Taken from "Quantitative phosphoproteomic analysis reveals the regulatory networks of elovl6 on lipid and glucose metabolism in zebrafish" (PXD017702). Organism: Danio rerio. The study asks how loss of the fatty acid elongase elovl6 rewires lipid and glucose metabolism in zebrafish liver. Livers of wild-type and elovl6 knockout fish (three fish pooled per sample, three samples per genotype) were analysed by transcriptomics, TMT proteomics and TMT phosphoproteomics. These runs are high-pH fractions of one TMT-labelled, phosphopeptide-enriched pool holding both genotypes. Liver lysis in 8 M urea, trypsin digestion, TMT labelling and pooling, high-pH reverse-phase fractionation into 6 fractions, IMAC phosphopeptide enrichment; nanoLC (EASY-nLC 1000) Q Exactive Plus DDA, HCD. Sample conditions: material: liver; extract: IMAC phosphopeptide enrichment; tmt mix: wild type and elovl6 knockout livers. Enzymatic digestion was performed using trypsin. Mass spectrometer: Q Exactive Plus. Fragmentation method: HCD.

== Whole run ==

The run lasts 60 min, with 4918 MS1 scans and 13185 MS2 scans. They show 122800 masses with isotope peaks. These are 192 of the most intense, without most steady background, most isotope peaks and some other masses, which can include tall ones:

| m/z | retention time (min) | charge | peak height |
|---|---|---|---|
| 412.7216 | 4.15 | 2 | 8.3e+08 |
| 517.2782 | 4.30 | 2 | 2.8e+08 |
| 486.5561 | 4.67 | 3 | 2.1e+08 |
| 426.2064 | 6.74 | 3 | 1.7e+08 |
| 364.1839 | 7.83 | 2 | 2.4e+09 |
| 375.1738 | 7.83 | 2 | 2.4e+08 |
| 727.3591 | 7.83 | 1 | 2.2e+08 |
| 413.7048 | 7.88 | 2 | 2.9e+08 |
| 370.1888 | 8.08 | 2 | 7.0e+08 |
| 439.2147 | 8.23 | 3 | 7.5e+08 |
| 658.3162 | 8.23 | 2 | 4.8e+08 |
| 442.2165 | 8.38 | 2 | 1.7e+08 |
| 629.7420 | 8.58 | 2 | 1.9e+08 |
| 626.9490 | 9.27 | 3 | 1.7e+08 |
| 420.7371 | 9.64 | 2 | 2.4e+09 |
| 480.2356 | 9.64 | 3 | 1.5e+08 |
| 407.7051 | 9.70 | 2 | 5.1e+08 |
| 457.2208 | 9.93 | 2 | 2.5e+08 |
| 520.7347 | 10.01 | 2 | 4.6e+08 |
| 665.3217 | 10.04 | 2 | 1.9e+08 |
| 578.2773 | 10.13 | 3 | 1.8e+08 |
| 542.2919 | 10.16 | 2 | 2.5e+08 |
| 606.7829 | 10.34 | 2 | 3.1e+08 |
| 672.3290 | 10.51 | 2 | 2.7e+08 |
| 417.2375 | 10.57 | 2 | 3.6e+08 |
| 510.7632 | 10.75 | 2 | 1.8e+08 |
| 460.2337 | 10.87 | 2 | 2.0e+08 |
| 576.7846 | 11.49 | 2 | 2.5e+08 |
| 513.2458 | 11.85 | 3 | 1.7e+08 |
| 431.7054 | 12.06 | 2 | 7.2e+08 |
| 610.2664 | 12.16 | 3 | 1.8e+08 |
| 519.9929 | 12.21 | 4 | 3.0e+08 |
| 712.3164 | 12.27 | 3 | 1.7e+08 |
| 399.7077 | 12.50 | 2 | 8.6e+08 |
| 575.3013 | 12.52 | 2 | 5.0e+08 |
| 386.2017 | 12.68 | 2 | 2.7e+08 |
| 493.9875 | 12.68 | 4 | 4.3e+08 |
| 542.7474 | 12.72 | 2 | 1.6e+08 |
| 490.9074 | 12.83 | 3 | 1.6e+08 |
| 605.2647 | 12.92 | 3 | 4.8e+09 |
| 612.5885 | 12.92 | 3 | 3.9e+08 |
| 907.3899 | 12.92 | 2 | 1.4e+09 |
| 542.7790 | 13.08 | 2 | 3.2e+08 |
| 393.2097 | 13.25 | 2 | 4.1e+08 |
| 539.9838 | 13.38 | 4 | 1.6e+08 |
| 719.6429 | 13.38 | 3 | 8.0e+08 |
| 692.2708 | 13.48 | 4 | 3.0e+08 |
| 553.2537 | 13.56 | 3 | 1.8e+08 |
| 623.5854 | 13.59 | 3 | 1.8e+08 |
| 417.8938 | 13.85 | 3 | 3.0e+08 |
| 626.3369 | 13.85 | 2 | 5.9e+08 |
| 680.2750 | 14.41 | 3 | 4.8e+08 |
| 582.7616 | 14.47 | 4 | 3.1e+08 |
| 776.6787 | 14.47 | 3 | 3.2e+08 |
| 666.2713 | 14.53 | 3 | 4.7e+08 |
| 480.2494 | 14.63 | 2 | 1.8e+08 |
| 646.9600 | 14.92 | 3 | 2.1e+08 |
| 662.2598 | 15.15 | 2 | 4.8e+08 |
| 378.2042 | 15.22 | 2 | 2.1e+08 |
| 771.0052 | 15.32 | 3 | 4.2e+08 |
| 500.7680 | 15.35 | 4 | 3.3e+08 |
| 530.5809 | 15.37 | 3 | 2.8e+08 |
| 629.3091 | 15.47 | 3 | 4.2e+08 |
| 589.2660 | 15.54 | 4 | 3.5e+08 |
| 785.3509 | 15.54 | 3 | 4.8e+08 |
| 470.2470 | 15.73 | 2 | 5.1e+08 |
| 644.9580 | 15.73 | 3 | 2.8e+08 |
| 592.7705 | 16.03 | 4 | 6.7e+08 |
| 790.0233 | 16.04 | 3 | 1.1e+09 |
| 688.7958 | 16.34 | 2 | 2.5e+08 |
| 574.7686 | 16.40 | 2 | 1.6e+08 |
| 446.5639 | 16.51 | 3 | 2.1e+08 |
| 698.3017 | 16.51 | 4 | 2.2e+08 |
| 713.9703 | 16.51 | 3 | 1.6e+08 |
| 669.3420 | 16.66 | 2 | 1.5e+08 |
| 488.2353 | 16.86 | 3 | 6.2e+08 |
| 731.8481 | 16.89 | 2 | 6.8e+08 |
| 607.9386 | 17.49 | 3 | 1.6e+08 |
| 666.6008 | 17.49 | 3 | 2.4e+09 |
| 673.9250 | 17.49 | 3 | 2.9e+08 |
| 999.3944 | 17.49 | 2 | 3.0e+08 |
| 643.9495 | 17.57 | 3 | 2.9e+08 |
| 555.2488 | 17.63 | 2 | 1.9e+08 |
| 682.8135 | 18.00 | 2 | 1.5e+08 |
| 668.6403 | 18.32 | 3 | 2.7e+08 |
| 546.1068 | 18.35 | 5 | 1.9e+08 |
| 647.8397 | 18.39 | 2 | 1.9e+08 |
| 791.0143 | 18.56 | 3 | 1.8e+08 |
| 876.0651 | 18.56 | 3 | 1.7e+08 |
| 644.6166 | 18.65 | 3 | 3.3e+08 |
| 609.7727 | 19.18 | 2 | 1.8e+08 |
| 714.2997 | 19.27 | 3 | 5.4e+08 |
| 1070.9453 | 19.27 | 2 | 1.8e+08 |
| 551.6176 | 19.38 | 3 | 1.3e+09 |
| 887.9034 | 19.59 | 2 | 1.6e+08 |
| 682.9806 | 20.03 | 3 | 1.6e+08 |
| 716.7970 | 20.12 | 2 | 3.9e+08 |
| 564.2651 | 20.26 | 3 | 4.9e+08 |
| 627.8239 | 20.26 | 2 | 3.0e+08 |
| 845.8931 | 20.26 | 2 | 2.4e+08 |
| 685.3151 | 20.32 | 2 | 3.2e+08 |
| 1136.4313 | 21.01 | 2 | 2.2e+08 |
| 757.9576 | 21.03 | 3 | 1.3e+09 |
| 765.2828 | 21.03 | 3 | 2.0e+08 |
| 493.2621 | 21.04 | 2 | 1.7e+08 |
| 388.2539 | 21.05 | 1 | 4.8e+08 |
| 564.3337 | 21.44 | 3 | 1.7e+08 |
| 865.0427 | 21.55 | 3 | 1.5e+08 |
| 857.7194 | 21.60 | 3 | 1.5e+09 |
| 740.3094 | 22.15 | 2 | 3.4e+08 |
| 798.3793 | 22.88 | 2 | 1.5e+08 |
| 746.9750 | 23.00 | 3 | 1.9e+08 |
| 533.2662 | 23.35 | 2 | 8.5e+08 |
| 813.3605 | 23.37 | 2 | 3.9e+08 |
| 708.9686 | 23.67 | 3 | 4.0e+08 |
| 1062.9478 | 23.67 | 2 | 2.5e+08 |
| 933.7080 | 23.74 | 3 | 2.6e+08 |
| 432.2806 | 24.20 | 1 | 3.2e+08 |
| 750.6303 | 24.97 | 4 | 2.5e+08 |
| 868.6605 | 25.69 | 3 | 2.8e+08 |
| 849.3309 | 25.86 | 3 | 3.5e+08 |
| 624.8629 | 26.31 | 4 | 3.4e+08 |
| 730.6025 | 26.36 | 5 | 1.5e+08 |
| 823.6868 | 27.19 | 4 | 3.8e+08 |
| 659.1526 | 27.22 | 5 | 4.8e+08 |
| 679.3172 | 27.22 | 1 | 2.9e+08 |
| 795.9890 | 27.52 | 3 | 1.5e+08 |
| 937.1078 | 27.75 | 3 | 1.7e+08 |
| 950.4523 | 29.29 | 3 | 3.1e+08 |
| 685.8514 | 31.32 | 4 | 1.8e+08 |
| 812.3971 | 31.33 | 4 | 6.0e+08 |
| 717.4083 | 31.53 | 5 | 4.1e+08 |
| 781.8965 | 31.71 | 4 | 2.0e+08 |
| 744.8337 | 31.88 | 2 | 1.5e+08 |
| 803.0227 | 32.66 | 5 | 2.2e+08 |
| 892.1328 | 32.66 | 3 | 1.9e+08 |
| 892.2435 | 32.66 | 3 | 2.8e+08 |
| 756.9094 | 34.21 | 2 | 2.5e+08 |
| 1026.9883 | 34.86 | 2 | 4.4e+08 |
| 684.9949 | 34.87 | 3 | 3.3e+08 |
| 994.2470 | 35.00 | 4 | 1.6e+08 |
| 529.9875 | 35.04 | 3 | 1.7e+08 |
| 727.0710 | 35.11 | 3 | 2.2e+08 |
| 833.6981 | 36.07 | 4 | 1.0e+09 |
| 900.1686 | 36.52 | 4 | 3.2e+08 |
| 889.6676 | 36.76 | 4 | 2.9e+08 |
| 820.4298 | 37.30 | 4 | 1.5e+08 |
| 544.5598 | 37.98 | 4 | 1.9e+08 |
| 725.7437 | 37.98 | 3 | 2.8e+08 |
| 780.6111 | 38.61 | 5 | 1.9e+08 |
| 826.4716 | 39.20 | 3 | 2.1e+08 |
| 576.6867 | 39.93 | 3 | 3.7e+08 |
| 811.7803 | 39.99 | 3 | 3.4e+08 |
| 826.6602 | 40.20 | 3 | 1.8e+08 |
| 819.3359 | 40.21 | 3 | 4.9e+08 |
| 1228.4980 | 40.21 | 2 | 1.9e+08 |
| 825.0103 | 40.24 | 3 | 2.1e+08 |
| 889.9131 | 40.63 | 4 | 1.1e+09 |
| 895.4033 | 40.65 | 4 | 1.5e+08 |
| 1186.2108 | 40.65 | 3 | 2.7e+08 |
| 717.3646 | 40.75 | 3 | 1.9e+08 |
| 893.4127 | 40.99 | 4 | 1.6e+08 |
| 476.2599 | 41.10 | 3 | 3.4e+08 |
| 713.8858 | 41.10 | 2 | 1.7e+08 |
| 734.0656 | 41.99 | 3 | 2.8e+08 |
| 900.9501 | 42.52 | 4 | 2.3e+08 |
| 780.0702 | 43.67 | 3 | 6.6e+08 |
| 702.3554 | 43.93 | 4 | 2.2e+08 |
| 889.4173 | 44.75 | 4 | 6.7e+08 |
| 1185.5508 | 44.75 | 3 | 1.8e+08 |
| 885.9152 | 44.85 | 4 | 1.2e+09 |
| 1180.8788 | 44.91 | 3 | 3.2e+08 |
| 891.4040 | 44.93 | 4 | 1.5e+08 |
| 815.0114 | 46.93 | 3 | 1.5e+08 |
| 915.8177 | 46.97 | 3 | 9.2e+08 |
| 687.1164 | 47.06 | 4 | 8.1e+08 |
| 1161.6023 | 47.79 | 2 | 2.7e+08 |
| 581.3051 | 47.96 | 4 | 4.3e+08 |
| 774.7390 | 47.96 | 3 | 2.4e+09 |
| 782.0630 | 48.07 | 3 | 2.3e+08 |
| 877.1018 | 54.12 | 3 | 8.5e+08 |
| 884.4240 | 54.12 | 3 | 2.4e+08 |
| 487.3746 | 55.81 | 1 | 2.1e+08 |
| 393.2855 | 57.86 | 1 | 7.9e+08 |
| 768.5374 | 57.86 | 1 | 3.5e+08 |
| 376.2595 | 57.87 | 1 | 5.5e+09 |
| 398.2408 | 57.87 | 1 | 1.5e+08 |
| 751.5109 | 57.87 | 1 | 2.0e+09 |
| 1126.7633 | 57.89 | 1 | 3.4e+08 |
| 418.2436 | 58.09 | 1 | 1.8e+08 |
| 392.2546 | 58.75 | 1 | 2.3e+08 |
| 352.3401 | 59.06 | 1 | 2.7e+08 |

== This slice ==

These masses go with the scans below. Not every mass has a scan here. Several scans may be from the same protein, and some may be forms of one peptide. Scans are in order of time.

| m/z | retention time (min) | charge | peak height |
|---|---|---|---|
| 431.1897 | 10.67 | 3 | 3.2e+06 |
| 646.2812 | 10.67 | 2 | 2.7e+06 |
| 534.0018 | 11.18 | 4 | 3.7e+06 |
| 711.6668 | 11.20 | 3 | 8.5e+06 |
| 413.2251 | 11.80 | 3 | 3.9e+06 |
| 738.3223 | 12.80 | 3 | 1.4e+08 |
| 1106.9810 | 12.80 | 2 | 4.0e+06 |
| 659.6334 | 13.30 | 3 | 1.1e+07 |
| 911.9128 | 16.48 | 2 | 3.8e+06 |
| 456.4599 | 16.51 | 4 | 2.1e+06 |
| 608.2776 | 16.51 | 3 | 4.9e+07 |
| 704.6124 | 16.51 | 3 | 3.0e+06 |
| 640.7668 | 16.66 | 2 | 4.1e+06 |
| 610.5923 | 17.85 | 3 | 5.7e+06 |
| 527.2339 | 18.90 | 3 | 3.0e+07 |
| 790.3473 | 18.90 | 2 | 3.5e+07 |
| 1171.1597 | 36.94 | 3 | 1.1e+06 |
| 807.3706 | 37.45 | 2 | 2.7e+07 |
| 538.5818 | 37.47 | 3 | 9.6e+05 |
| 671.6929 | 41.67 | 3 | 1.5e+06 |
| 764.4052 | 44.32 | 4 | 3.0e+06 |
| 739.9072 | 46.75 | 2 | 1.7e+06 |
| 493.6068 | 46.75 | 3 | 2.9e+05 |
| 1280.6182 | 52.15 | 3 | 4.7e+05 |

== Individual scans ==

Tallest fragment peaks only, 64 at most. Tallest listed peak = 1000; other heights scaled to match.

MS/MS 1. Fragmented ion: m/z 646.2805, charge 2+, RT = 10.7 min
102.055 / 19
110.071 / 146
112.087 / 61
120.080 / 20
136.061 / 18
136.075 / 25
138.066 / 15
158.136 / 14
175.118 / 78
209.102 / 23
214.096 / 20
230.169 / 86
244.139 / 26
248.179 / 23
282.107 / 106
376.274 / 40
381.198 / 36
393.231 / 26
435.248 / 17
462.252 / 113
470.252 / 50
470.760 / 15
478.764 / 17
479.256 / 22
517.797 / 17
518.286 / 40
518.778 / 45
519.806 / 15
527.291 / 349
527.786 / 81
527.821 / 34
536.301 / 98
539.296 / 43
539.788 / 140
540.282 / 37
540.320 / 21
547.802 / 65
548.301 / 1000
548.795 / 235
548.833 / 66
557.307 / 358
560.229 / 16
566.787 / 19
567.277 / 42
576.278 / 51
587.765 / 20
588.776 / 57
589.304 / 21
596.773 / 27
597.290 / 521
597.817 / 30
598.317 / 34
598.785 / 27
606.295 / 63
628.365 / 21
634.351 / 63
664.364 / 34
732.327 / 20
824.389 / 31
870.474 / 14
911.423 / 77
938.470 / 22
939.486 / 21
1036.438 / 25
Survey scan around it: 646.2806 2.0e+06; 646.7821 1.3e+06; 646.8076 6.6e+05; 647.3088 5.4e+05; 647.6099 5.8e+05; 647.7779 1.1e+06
Annotated peaks:
y1 +R: 175.118
y5: 732.327
b1 +(+229.16)-Y: 393.231
b2 +S(+79.97): 560.229
y2-H3PO4: 244.139
y3-H3PO4: 381.198
y5-H3PO4: 634.351
b2-H3PO4: 462.252
precursor-H3PO4(2+): 597.290
imm(H): 110.071
imm(R-NH3): 112.087
imm(Y): 136.075
cleaved tag: 230.169
Peptide call: (+229.16)-YS(+79.97)PRHS(+79.97)R
Certainty: 0.99

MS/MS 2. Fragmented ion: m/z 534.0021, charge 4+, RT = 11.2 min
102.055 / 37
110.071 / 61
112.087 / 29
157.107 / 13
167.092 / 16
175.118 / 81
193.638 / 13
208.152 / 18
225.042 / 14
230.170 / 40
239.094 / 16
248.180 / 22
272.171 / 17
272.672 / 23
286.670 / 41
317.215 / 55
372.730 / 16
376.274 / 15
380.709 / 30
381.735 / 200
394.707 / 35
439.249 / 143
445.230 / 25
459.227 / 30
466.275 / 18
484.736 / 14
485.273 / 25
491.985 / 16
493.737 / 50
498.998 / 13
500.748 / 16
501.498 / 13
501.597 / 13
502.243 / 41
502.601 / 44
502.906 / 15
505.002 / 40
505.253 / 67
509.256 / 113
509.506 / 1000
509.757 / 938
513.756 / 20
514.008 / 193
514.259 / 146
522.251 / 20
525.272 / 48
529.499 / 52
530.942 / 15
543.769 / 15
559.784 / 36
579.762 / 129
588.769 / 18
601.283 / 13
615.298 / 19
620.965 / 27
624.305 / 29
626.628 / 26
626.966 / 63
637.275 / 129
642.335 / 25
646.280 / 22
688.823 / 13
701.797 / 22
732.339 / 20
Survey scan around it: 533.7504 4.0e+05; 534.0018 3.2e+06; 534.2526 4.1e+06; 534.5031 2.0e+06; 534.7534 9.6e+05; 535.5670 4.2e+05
Annotated peaks:
y1 +R: 175.118
y3(2+) +TK(+229.16): 317.215
y4(2+) +E: 381.735
y5(2+) +D: 439.249
y7(2+) +GD: 525.272
b1(2+) +(+229.16)-R: 193.638
b3(2+) +GE: 286.670
b5(2+) +SE: 394.707
b6(2+) +E: 459.227
y1-H2O: 157.107
y4-H2O(2+): 372.730
y8-H3PO4(2+): 559.784
y9-H3PO4(2+): 624.305
y10-H3PO4(2+): 688.823
y11-H3PO4(2+): 732.339
b4-NH3: 642.335
b7-H3PO4(2+): 493.737
b8-H3PO4(2+): 522.251
b9-H3PO4(2+): 579.762
b10-H3PO4(2+): 637.275
b11-H3PO4(2+): 701.797
precursor-H3PO4(4+): 509.506
precursor-H2O(4+): 529.499
imm(E): 102.055
imm(R-NH3): 112.087
cleaved tag: 230.170
precursor-H3PO4(4+) iso1: 509.757
Peptide call: (+229.16)-RGESEES(+79.97)GDDETK(+229.16)R
Certainty: 0.99

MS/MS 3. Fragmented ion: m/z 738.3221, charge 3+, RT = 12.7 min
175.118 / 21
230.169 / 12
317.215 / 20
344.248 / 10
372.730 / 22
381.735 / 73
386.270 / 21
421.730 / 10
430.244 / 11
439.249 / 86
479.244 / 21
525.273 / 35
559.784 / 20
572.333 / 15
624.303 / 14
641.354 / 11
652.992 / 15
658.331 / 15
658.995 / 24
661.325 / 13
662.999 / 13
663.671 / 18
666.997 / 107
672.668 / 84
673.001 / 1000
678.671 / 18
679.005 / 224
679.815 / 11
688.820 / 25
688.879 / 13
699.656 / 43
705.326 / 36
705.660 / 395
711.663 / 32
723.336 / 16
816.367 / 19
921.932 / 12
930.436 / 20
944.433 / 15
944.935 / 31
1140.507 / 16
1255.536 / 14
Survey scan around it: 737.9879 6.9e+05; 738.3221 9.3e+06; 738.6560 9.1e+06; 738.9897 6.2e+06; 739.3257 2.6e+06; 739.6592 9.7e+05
Compared with scan 2, this peptide measures about 79.97 Da heavier. The peaks in common include that scan's y1, y3(2+), y4(2+), y5(2+) and y7(2+).
Annotated peaks:
y1 +R: 175.118
y3(2+) +TK(+229.16): 317.215
y4(2+) +E: 381.735
y5(2+) +D: 439.249
y7(2+) +GD: 525.273
b1 +(+229.16)-R: 386.270
b3 +GE: 572.333
y4-H2O(2+): 372.730
y5-H2O(2+): 430.244
y8-H3PO4(2+): 559.784
y9-H3PO4(2+): 624.303
y10-H3PO4(2+): 688.820
b4-H3PO4: 641.354
precursor-H3PO4(3+): 705.660
cleaved tag: 230.169
Peptide call: (+229.16)-RGES(+79.97)EES(+79.97)GDDETK(+229.16)R
Certainty: 0.98

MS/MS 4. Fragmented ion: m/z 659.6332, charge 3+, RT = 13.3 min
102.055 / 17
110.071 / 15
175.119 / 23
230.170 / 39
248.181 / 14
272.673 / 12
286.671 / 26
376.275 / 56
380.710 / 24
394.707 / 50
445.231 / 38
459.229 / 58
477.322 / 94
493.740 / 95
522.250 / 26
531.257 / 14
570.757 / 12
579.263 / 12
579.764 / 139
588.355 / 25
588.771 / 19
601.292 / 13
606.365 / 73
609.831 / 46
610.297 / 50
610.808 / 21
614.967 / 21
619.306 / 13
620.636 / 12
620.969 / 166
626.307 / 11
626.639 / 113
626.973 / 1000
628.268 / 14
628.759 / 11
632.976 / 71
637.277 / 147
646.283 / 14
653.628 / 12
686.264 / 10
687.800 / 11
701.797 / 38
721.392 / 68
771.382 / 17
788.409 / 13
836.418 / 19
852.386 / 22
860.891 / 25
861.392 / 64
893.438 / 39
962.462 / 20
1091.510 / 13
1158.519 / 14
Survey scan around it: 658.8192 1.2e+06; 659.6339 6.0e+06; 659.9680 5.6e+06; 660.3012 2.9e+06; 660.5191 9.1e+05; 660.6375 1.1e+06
Against scan 2, the neutral mass is about 156.10 Da lighter. Shared peaks include that scan's b3(2+), b5(2+) and b6(2+).
Annotated peaks:
y1 +K(+229.16): 376.275
y2 +T: 477.322
y3 +E: 606.365
y4 +D: 721.392
y5 +D: 836.418
y6 +G: 893.438
b3(2+) +(+229.16)-RGE: 286.671
b5 +SE: 788.409
b5(2+): 394.707
b6(2+) +E: 459.229
b10(2+): 686.264
y3-H2O: 588.355
y7-H3PO4: 962.462
y8-H3PO4: 1091.510
b5-NH3: 771.382
b7-H3PO4(2+): 493.740
b8-H3PO4(2+): 522.250
b9-H3PO4: 1158.519
b9-H3PO4(2+): 579.764
b10-H3PO4(2+): 637.277
b11-H3PO4(2+): 701.797
precursor-H3PO4(3+): 626.973
precursor-H2O(3+): 653.628
imm(E): 102.055
cleaved tag: 230.170
Peptide call: (+229.16)-RGESEES(+79.97)GDDETK(+229.16)
Certainty: 0.99

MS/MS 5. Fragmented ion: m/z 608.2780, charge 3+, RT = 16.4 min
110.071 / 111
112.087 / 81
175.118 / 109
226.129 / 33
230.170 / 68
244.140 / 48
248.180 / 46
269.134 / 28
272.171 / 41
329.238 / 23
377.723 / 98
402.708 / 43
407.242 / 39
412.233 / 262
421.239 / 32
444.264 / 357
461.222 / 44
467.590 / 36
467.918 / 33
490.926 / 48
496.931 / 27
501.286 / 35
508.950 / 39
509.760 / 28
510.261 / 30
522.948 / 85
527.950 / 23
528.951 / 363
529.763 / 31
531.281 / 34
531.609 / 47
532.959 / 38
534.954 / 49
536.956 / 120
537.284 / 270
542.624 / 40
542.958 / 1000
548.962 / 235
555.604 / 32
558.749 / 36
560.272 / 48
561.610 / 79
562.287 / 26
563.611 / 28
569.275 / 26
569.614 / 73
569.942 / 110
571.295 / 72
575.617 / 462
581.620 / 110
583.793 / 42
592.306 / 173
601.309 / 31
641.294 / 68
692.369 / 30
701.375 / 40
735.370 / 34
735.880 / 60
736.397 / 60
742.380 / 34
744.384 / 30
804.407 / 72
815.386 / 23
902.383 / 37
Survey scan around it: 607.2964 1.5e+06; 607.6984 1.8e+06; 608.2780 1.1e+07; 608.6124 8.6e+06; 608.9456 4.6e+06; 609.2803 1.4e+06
Annotated peaks:
y1 +R: 175.118
y7: 902.383
b1 +(+229.16)-V: 329.238
b2 +D: 444.264
b3 +G: 501.286
b5(2+) +PR: 377.723
b6(2+) +S(+79.97): 461.222
y2-H3PO4: 244.140
y7-H3PO4: 804.407
y7-H3PO4(2+): 402.708
y11-H3PO4(2+): 641.294
b6-H3PO4(2+): 412.233
b11-H3PO4(2+): 692.369
precursor-H3PO4(3+): 575.617
imm(R-NH3): 112.087
cleaved tag: 230.170
Peptide call: (+229.16)-VDGPRS(+79.97)PSYGRS(+79.97)R
Certainty: 0.95

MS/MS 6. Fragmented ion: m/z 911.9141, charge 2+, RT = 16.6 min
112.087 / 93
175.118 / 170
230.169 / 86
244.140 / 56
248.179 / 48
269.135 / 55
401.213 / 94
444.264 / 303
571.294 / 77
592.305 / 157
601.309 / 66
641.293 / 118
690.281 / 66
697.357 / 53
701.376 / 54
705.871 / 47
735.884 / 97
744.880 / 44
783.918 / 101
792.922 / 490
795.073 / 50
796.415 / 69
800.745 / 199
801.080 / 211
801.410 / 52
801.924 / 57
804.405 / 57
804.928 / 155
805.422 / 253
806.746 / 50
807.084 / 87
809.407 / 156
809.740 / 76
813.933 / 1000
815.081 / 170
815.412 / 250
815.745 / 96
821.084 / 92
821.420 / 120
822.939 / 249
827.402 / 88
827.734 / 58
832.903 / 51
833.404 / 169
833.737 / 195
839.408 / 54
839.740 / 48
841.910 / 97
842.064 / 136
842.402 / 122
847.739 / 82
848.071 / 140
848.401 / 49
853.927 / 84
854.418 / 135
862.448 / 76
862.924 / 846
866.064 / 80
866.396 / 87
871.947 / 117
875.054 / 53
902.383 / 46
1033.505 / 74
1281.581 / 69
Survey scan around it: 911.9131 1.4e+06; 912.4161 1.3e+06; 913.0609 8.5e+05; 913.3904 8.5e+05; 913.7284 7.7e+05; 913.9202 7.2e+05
The same neutral mass as scan 5, in a different charge state and at about the same time. The peaks in common include scan 5's b2, y1 and y7.
Annotated peaks:
y1 +R: 175.118
y7: 902.383
y11(2+): 690.281
b2 +(+229.16)-VD: 444.264
y2-H3PO4: 244.140
y7-H3PO4: 804.405
y11-H3PO4: 1281.581
y11-H3PO4(2+): 641.293
precursor-H3PO4(2+): 862.924
imm(R-NH3): 112.087
cleaved tag: 230.169
Peptide call: (+229.16)-VDGPRS(+79.97)PSYGRS(+79.97)R
Certainty: 0.80
Close rivals: (+229.16)-VDGPRS(+79.97)PS(+79.97)YGRSR 0.05

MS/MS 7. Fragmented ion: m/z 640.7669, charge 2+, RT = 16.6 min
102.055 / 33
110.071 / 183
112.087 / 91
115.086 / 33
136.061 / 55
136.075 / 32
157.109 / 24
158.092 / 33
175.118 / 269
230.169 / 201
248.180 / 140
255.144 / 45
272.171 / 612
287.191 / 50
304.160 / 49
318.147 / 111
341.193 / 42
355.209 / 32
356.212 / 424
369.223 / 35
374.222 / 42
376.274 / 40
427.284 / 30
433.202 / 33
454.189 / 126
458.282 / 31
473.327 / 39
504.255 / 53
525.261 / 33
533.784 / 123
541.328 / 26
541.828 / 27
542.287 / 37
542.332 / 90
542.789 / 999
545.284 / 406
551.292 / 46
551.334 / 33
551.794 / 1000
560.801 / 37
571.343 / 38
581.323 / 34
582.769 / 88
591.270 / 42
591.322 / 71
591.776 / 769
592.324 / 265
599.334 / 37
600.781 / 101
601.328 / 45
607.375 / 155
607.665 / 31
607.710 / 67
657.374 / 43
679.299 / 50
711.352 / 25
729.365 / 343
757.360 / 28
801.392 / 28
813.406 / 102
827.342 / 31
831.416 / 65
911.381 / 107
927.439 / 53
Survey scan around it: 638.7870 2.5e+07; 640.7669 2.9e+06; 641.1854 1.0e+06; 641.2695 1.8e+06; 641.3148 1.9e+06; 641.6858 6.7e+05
Annotated peaks:
y1 +R: 175.118
y2 +P: 272.171
y6: 827.342
b1 +(+229.16)-G: 287.191
b2 +S(+79.97): 454.189
b4 +PQ: 679.299
y1-H2O: 157.109
y1-NH3: 158.092
y2-NH3: 255.144
y3-H3PO4: 341.193
y4-H3PO4: 504.255
y6-H3PO4: 729.365
b2-H3PO4: 356.212
b4-H3PO4: 581.323
b6-H3PO4: 911.381
precursor-H3PO4(2+): 591.776
imm(R-NH3): 112.087
imm(Y): 136.075
cleaved tag: 230.169
Peptide call: (+229.16)-GS(+79.97)PQYS(+79.97)PR
Certainty: 0.99

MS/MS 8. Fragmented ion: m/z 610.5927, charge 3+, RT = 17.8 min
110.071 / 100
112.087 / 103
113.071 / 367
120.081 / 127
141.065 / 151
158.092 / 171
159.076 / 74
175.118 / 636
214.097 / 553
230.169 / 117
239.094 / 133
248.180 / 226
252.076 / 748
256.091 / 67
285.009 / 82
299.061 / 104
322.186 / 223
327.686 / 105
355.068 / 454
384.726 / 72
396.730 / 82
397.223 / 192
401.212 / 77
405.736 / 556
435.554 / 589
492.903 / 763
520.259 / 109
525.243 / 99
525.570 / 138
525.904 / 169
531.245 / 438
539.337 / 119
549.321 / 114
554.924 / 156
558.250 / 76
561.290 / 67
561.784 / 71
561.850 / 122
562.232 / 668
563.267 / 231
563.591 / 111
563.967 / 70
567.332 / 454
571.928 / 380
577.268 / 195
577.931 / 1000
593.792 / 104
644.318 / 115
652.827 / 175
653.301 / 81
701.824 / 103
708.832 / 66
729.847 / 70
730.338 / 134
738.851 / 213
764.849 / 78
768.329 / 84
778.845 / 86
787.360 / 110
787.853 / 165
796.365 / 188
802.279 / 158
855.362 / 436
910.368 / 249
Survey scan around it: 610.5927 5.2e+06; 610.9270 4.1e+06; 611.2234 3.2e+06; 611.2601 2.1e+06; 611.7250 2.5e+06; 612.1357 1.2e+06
Annotated peaks: nothing assigned
Peptide call: not identified

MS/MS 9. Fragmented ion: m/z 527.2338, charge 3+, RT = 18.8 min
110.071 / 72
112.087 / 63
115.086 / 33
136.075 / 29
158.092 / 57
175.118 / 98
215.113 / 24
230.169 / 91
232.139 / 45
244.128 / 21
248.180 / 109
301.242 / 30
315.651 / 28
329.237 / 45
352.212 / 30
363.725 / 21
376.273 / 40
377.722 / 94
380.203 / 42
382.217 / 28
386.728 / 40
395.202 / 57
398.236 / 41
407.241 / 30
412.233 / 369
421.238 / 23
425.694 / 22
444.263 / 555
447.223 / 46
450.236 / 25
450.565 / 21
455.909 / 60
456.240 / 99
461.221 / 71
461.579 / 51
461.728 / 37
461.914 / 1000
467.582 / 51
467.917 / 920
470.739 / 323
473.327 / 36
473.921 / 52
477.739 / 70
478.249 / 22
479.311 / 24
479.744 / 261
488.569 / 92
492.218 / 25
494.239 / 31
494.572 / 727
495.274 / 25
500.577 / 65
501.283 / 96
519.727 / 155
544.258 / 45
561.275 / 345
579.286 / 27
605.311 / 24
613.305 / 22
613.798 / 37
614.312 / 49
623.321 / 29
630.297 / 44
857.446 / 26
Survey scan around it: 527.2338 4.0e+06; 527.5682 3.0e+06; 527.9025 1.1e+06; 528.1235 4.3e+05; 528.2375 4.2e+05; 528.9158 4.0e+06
Against scan 5, the neutral mass is about 243.13 Da lighter. Shared peaks include that scan's b1, b2, b3, b5(2+), b6(2+) and y1.
Annotated peaks:
y1 +R: 175.118
y2 +G: 232.139
y3 +Y: 395.202
b1 +(+229.16)-V: 329.237
b2 +D: 444.263
b3 +G: 501.283
b5(2+) +PR: 377.722
b6(2+) +S(+79.97): 461.221
y1-NH3: 158.092
y2-NH3: 215.113
y5-H3PO4: 561.275
y9-H3PO4(2+): 519.727
b6-H3PO4(2+): 412.233
b8-H3PO4(2+): 544.258
a1: 301.242
precursor-H3PO4(3+): 494.572
imm(R-NH3): 112.087
imm(Y): 136.075
cleaved tag: 230.169
Peptide call: (+229.16)-VDGPRS(+79.97)PS(+79.97)YGR
Certainty: 0.99

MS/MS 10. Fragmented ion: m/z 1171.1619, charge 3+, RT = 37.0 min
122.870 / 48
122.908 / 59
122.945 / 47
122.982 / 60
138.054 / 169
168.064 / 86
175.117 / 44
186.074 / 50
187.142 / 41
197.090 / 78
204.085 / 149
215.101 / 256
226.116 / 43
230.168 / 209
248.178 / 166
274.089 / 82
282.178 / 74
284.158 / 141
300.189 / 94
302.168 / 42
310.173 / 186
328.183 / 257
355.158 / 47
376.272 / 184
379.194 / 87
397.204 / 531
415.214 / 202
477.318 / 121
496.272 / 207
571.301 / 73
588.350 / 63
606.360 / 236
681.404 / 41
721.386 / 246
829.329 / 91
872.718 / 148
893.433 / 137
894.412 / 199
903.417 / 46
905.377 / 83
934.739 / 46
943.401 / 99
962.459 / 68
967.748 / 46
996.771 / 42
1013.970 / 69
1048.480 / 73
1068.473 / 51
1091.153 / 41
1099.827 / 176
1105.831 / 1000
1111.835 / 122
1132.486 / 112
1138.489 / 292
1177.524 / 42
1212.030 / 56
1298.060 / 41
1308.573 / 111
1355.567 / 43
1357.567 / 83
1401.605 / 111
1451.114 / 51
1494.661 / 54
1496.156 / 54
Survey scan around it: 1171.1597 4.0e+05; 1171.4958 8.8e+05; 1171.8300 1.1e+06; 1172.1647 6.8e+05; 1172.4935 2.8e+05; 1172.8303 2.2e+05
Against scan 4, the neutral mass is about 1534.59 Da heavier. Recurring here: scan 4's y1, y2, y3, y4 and y6.
Annotated peaks:
y1 +K(+229.16): 376.272
y2 +T: 477.318
y3 +E: 606.360
y4 +D: 721.386
y6 +GD: 893.433
b2 +(+42.01)-AT: 215.101
b3 +L: 328.183
b4 +S: 415.214
b6 +VG: 571.301
b18(2+): 1013.970
y3-H2O: 588.350
y7-H3PO4: 962.459
y14-H3PO4(2+): 943.401
y21-H3PO4(2+): 1357.567
b2-H2O: 197.090
b3-H2O: 310.173
b4-H2O: 397.204
b5-H2O: 496.272
b19-H3PO4(2+): 1048.480
b21-H3PO4(2+): 1177.524
a3: 300.189
precursor-H3PO4(3+): 1138.489
internal-PQ: 226.116
internal-TLS-H2O: 284.158
internal-TLS: 302.168
internal-EPQ: 355.158
cleaved tag: 230.168
Peptide call: (+42.01)-ATLSVGEPQEMEVDRRGES(+79.97)EES(+79.97)GDDETK(+229.16)
Certainty: 0.99

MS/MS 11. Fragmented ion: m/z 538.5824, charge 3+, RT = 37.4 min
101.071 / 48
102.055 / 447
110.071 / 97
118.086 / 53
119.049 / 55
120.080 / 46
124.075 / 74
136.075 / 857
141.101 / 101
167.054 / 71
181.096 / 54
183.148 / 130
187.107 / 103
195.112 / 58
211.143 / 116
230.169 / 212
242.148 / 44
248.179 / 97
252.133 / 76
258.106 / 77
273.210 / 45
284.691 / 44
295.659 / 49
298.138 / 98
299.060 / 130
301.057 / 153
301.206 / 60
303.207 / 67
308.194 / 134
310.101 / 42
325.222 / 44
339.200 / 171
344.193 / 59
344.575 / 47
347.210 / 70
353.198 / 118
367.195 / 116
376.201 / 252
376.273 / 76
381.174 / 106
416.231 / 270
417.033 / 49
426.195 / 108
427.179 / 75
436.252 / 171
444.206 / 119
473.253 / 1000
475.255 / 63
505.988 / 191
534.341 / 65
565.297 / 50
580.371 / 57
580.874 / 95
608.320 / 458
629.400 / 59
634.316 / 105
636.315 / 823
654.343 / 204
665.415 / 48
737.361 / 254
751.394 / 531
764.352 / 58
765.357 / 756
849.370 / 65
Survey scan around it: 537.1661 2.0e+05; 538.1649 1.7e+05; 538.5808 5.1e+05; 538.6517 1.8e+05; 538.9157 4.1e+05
Annotated peaks:
y1 +V: 118.086
y7: 849.370
b1 +(+229.16)-A: 301.206
b2 +D: 416.231
b3 +G: 473.253
b4 +Y: 636.315
b5 +E: 765.357
y2-H3PO4: 187.107
y4-H3PO4: 444.206
y6-H3PO4: 654.343
y7-H3PO4: 751.394
a1: 273.210
a4: 608.320
a5: 737.361
internal-PI-CO: 183.148
internal-PP: 195.112
internal-PI: 211.143
internal-IQ: 242.148
internal-QE: 258.106
internal-PPI: 308.194
internal-PIQ: 339.200
internal-PPIQ: 436.252
internal-PPIQE: 565.297
imm(Q): 101.071
imm(E): 102.055
imm(Y): 136.075
cleaved tag: 230.169
Peptide call: (+229.16)-ADGYEPPIQES(+79.97)V
Certainty: 0.99

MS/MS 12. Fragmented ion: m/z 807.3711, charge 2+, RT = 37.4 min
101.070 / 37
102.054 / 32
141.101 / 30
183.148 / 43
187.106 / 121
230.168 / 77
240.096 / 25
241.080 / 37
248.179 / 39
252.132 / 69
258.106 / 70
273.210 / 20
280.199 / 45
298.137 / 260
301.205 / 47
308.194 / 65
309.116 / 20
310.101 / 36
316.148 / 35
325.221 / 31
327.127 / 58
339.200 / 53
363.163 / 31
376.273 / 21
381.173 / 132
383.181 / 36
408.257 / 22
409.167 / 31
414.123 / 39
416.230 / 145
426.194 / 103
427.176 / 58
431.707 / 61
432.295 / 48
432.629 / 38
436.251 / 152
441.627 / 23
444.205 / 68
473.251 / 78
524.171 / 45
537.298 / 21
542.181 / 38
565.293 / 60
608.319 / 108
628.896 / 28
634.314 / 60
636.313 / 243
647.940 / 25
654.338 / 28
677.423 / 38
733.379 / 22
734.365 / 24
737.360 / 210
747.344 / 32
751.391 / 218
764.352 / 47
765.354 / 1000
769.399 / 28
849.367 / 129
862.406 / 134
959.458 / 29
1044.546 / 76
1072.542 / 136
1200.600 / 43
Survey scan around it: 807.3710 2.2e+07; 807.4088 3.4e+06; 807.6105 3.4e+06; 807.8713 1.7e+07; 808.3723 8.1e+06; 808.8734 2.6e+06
Same neutral mass as scan 11, in a different charge state and at about the same time. The peaks in common include scan 11's b1, b2, b3, b4, b5 and y7.
Annotated peaks:
y3 +ES(+79.97)V: 414.123
y4 +Q: 542.181
y7 +PPI: 849.367
b1 +(+229.16)-A: 301.205
b2 +D: 416.230
b3 +G: 473.251
b4 +Y: 636.313
b5 +E: 765.354
b6 +P: 862.406
b7 +P: 959.458
b8 +I: 1072.542
b9 +Q: 1200.600
y2-H3PO4: 187.106
y3-H3PO4: 316.148
y4-H3PO4: 444.205
y4-H2O: 524.171
y6-H3PO4: 654.338
y7-H3PO4: 751.391
b5-H2O: 747.344
a1: 273.210
a4: 608.319
a5: 737.360
a8: 1044.546
internal-QE-H2O: 240.096
internal-QE: 258.106
internal-PPI: 308.194
internal-PIQ: 339.200
internal-PPIQ: 436.251
internal-PPIQE: 565.293
imm(Q): 101.070
imm(E): 102.054
cleaved tag: 230.168
Peptide call: (+229.16)-ADGYEPPIQES(+79.97)V
Certainty: 0.99

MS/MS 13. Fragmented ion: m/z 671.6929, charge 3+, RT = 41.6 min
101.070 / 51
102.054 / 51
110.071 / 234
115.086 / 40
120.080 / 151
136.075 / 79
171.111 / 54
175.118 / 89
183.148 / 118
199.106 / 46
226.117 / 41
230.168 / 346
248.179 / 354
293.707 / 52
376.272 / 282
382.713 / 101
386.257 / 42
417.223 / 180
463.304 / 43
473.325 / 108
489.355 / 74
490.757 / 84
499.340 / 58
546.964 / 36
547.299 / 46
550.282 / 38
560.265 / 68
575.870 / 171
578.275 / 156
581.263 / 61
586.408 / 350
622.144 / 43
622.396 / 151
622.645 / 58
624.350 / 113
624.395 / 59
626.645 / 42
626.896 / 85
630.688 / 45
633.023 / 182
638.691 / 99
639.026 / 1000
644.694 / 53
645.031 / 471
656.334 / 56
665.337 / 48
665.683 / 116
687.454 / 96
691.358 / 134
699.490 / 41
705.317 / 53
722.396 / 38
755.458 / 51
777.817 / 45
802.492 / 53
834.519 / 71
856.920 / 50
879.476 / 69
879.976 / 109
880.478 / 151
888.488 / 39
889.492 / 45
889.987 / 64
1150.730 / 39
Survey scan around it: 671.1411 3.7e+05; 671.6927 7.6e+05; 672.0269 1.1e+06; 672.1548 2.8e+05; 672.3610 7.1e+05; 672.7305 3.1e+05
Annotated peaks:
y1 +K(+229.16): 376.272
y2 +L: 489.355
y3 +P: 586.408
y3(2+): 293.707
y4 +T: 687.454
y5 +F: 834.519
b5(2+): 382.713
b6-H3PO4(2+): 417.223
b7-H3PO4(2+): 490.757
b8-H2O(2+): 581.263
b10-H3PO4(2+): 665.337
b10-H2O(2+): 705.317
precursor-H3PO4(3+): 639.026
precursor-H2O(3+): 665.683
imm(F): 120.080
imm(Y): 136.075
cleaved tag: 230.168
Peptide call: (+229.16)-SGAYRS(+79.97)FTFTPLK(+229.16)
Certainty: 0.90
Close rivals: (+229.16)-S(+79.97)GAYRSFTFTPLK(+229.16) 0.05

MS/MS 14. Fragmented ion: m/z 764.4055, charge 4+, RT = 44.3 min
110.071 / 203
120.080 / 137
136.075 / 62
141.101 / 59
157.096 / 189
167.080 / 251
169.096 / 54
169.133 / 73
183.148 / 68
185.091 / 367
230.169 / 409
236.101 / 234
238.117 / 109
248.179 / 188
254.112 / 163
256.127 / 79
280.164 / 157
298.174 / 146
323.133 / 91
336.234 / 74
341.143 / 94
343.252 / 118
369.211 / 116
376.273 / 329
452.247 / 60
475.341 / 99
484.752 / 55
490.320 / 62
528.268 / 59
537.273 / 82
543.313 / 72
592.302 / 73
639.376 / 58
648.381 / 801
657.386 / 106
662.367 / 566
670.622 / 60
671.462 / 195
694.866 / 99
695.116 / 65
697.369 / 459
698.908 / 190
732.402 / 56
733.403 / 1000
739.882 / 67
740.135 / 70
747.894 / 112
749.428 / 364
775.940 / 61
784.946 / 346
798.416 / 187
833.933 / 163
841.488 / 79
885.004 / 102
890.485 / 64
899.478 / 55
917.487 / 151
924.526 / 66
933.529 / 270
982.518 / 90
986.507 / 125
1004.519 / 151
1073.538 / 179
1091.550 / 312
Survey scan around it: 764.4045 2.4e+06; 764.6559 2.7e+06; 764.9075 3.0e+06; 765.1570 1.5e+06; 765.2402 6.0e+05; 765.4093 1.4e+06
Annotated peaks:
y1 +K(+229.16): 376.273
y8(2+): 592.302
y10(2+) +PL: 697.369
y11(2+) +T: 747.894
y12(2+) +T: 798.416
y13(2+) +A: 833.933
y16(2+) +PSL: 982.518
b1 +(+229.16)-I: 343.252
b2 +F: 490.320
b4 +GD: 662.367
b5 +A: 733.403
b7 +PS: 917.487
b8 +S: 1004.519
b9 +S: 1091.550
y8-H3PO4(2+): 543.313
y10-H3PO4(2+): 648.381
y11-H3PO4(2+): 698.908
y12-H3PO4(2+): 749.428
y13-H3PO4(2+): 784.946
y14-H3PO4(2+): 841.488
y15-H3PO4(2+): 885.004
y16-H3PO4(2+): 933.529
b7-H2O: 899.478
b8-H2O: 986.507
b9-H2O: 1073.538
internal-AP-CO: 141.101
internal-PS-CO: 157.096
internal-PS-H2O: 167.080
internal-AP: 169.096
internal-PS: 185.091
internal-APS-H2O: 238.117
internal-APS: 256.127
internal-PSL-H2O: 280.164
internal-PSL: 298.174
internal-GDAP: 341.143
internal-PSLA: 369.211
imm(F): 120.080
cleaved tag: 230.169
Peptide call: (+229.16)-IFGDAPSSSPSLATTPLSAPTRQS(+79.97)K(+229.16)
Certainty: 0.65
Close rivals: (+229.16)-IFGDAPSSSPSLATTPLS(+79.97)APTRQSK(+229.16) 0.25; (+229.16)-IFGDAPSSSPSLATTPLSAPT(+79.97)RQSK(+229.16) 0.10

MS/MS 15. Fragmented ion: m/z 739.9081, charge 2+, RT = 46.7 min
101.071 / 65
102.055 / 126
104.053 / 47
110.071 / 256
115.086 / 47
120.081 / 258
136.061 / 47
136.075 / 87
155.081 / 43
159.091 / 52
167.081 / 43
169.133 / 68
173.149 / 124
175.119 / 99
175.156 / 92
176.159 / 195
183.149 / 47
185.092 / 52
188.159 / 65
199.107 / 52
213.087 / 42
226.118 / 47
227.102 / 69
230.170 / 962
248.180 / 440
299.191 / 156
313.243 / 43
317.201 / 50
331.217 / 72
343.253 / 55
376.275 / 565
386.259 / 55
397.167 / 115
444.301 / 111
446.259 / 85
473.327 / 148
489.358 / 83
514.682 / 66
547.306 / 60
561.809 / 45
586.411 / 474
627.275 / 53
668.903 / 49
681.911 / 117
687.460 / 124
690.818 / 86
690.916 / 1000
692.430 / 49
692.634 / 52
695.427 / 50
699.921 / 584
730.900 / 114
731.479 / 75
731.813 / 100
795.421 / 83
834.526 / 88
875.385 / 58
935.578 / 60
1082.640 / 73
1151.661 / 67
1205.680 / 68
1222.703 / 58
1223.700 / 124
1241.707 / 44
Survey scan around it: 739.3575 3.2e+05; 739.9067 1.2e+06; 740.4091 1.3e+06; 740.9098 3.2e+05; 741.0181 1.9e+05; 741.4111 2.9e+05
Relative to scan 13, this peptide measures about 534.26 Da lighter. Recurring here: scan 13's y1, y2, y3, y4 and y5.
Annotated peaks:
y1 +K(+229.16): 376.275
y2 +L: 489.358
y3 +P: 586.411
y4 +T: 687.460
y5 +F: 834.526
y6 +T: 935.578
y7 +F: 1082.640
b1 +(+229.16)-S(+79.97): 397.167
b2-H3PO4: 446.259
b3-H3PO4: 547.306
b3-H2O: 627.275
b5-H3PO4: 795.421
b5-H2O: 875.385
precursor-H3PO4(2+): 690.916
precursor-H2O(2+): 730.900
imm(F): 120.081
cleaved tag: 230.170
Peptide call: (+229.16)-S(+79.97)FTFTPLK(+229.16)
Certainty: 0.99

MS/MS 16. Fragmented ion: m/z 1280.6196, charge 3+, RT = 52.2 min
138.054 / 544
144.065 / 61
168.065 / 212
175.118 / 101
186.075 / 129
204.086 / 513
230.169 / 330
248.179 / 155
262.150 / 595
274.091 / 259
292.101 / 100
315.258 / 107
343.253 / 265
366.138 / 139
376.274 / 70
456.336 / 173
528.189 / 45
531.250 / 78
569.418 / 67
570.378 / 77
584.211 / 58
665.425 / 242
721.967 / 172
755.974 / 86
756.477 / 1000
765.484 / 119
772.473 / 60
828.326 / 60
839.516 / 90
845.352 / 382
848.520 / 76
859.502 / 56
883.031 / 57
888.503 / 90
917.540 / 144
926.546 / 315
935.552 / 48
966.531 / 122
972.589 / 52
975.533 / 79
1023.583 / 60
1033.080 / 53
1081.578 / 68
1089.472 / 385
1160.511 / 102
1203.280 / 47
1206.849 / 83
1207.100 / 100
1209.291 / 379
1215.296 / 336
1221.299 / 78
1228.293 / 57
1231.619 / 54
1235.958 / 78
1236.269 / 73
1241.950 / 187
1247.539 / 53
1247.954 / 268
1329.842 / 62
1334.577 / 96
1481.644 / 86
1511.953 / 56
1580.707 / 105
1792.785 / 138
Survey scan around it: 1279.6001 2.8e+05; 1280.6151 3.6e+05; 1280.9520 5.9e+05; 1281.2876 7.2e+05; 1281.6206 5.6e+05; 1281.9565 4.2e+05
Annotated peaks:
y1 +R: 175.118
y2 +S: 262.150
y5 +GPD: 531.250
y8 +PGC(+57.02): 845.352
y10 +PF: 1089.472
y11 +A: 1160.511
y12 +S: 1247.539
y13 +S: 1334.577
y14 +F: 1481.644
y15 +V: 1580.707
y17 +PD: 1792.785
b1 +(+229.16)-L: 343.253
b2 +L: 456.336
b3 +N: 570.378
b5 +TT: 772.473
b6 +S: 859.502
b7 +L: 972.589
b8 +K(+229.16): 1329.842
b8(2+): 665.425
b9(2+) +L: 721.967
y7-NH3(2+): 366.138
y8-NH3: 828.326
b10-H3PO4: 1511.953
b10-H3PO4(2+): 756.477
b12-H3PO4(2+): 848.520
b12-H2O(2+): 888.503
b14-H3PO4(2+): 975.533
b16-H3PO4(2+): 1081.578
a1: 315.258
precursor-H3PO4(3+): 1247.954
internal-PGC(+57.02)GPD: 584.211
cleaved tag: 230.169
Peptide call: (+229.16)-LLNTTSLK(+229.16)LS(+79.97)PSSS(+79.97)PDVFSSAPFPGC(+57.02)GPDSR
Certainty: 0.65
Close rivals: (+229.16)-LLNTTSLK(+229.16)LS(+79.97)PS(+79.97)SSPDVFSSAPFPGC(+57.02)GPDSR 0.15; (+229.16)-LLNTTSLK(+229.16)LS(+79.97)PSS(+79.97)SPDVFSSAPFPGC(+57.02)GPDSR 0.10; (+229.16)-LLNTTSLK(+229.16)LSPS(+79.97)SS(+79.97)PDVFSSAPFPGC(+57.02)GPDSR 0.05

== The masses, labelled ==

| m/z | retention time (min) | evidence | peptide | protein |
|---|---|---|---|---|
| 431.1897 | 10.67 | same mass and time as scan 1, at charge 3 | (+229.16)-YS(+79.97)PRHS(+79.97)R | srsf1a (or a close relative) |
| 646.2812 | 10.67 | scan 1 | (+229.16)-YS(+79.97)PRHS(+79.97)R | srsf1a (or a close relative) |
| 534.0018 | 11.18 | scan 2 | (+229.16)-RGESEES(+79.97)GDDETK(+229.16)R | ppp1r7 |
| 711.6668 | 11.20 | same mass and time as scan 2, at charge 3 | (+229.16)-RGESEES(+79.97)GDDETK(+229.16)R | ppp1r7 |
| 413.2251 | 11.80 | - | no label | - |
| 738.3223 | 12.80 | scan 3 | (+229.16)-RGES(+79.97)EES(+79.97)GDDETK(+229.16)R | ppp1r7 |
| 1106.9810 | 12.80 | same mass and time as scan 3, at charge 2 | (+229.16)-RGES(+79.97)EES(+79.97)GDDETK(+229.16)R | ppp1r7 |
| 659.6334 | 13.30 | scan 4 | (+229.16)-RGESEES(+79.97)GDDETK(+229.16) | ppp1r7 |
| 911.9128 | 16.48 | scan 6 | (+229.16)-VDGPRS(+79.97)PSYGRS(+79.97)R (site uncertain) | srsf1a (or a close relative) |
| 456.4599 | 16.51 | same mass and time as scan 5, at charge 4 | (+229.16)-VDGPRS(+79.97)PSYGRS(+79.97)R | srsf1a (or a close relative) |
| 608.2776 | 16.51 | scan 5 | (+229.16)-VDGPRS(+79.97)PSYGRS(+79.97)R | srsf1a (or a close relative) |
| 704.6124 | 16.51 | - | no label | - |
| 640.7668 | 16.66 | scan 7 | (+229.16)-GS(+79.97)PQYS(+79.97)PR | srsf1a |
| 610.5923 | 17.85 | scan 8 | no label | - |
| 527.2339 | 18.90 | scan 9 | (+229.16)-VDGPRS(+79.97)PS(+79.97)YGR | srsf1a (or a close relative) |
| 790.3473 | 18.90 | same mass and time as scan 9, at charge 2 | (+229.16)-VDGPRS(+79.97)PS(+79.97)YGR | srsf1a (or a close relative) |
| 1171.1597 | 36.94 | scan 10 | (+42.01)-ATLSVGEPQEMEVDRRGES(+79.97)EES(+79.97)GDDETK(+229.16) | ppp1r7 |
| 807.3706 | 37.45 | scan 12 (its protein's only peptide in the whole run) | (+229.16)-ADGYEPPIQES(+79.97)V | rps3a (rests on one peptide) |
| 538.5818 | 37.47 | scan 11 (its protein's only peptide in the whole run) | (+229.16)-ADGYEPPIQES(+79.97)V | rps3a (rests on one peptide) |
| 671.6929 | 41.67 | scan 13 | (+229.16)-SGAYRS(+79.97)FTFTPLK(+229.16) (site uncertain) | sh2d5 |
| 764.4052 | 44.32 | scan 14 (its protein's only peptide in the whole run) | (+229.16)-IFGDAPSSSPSLATTPLSAPTRQS(+79.97)K(+229.16) (site uncertain) | arhgap10 (rests on one peptide) |
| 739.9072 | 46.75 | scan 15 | (+229.16)-S(+79.97)FTFTPLK(+229.16) | sh2d5 |
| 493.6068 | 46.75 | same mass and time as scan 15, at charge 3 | (+229.16)-S(+79.97)FTFTPLK(+229.16) | sh2d5 |
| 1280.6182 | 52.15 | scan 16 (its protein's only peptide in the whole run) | (+229.16)-LLNTTSLK(+229.16)LS(+79.97)PSSS(+79.97)PDVFSSAPFPGC(+57.02)GPDSR (site uncertain) | aak1b (rests on one peptide) |

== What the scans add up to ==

- Scans 1, 5, 6, 7 and 9: 4 peptides of Serine/arginine-rich splicing factor 1A (srsf1a, Q7SXP4). These scans cover residues 203-215 and 242-252 of its 257 residues. 3 of the peptides could also come from a close relative.
- Scans 2, 3, 4 and 10: 3 peptides of Protein phosphatase 1 regulatory subunit 7 (ppp1r7, Q32PL1). These scans cover residues 2-30 of its 345 residues.
- Scans 13 and 15: 2 peptides of SH2 domain-containing 5 (sh2d5, F1Q5B0). These scans cover residues 235-247 of its 410 residues.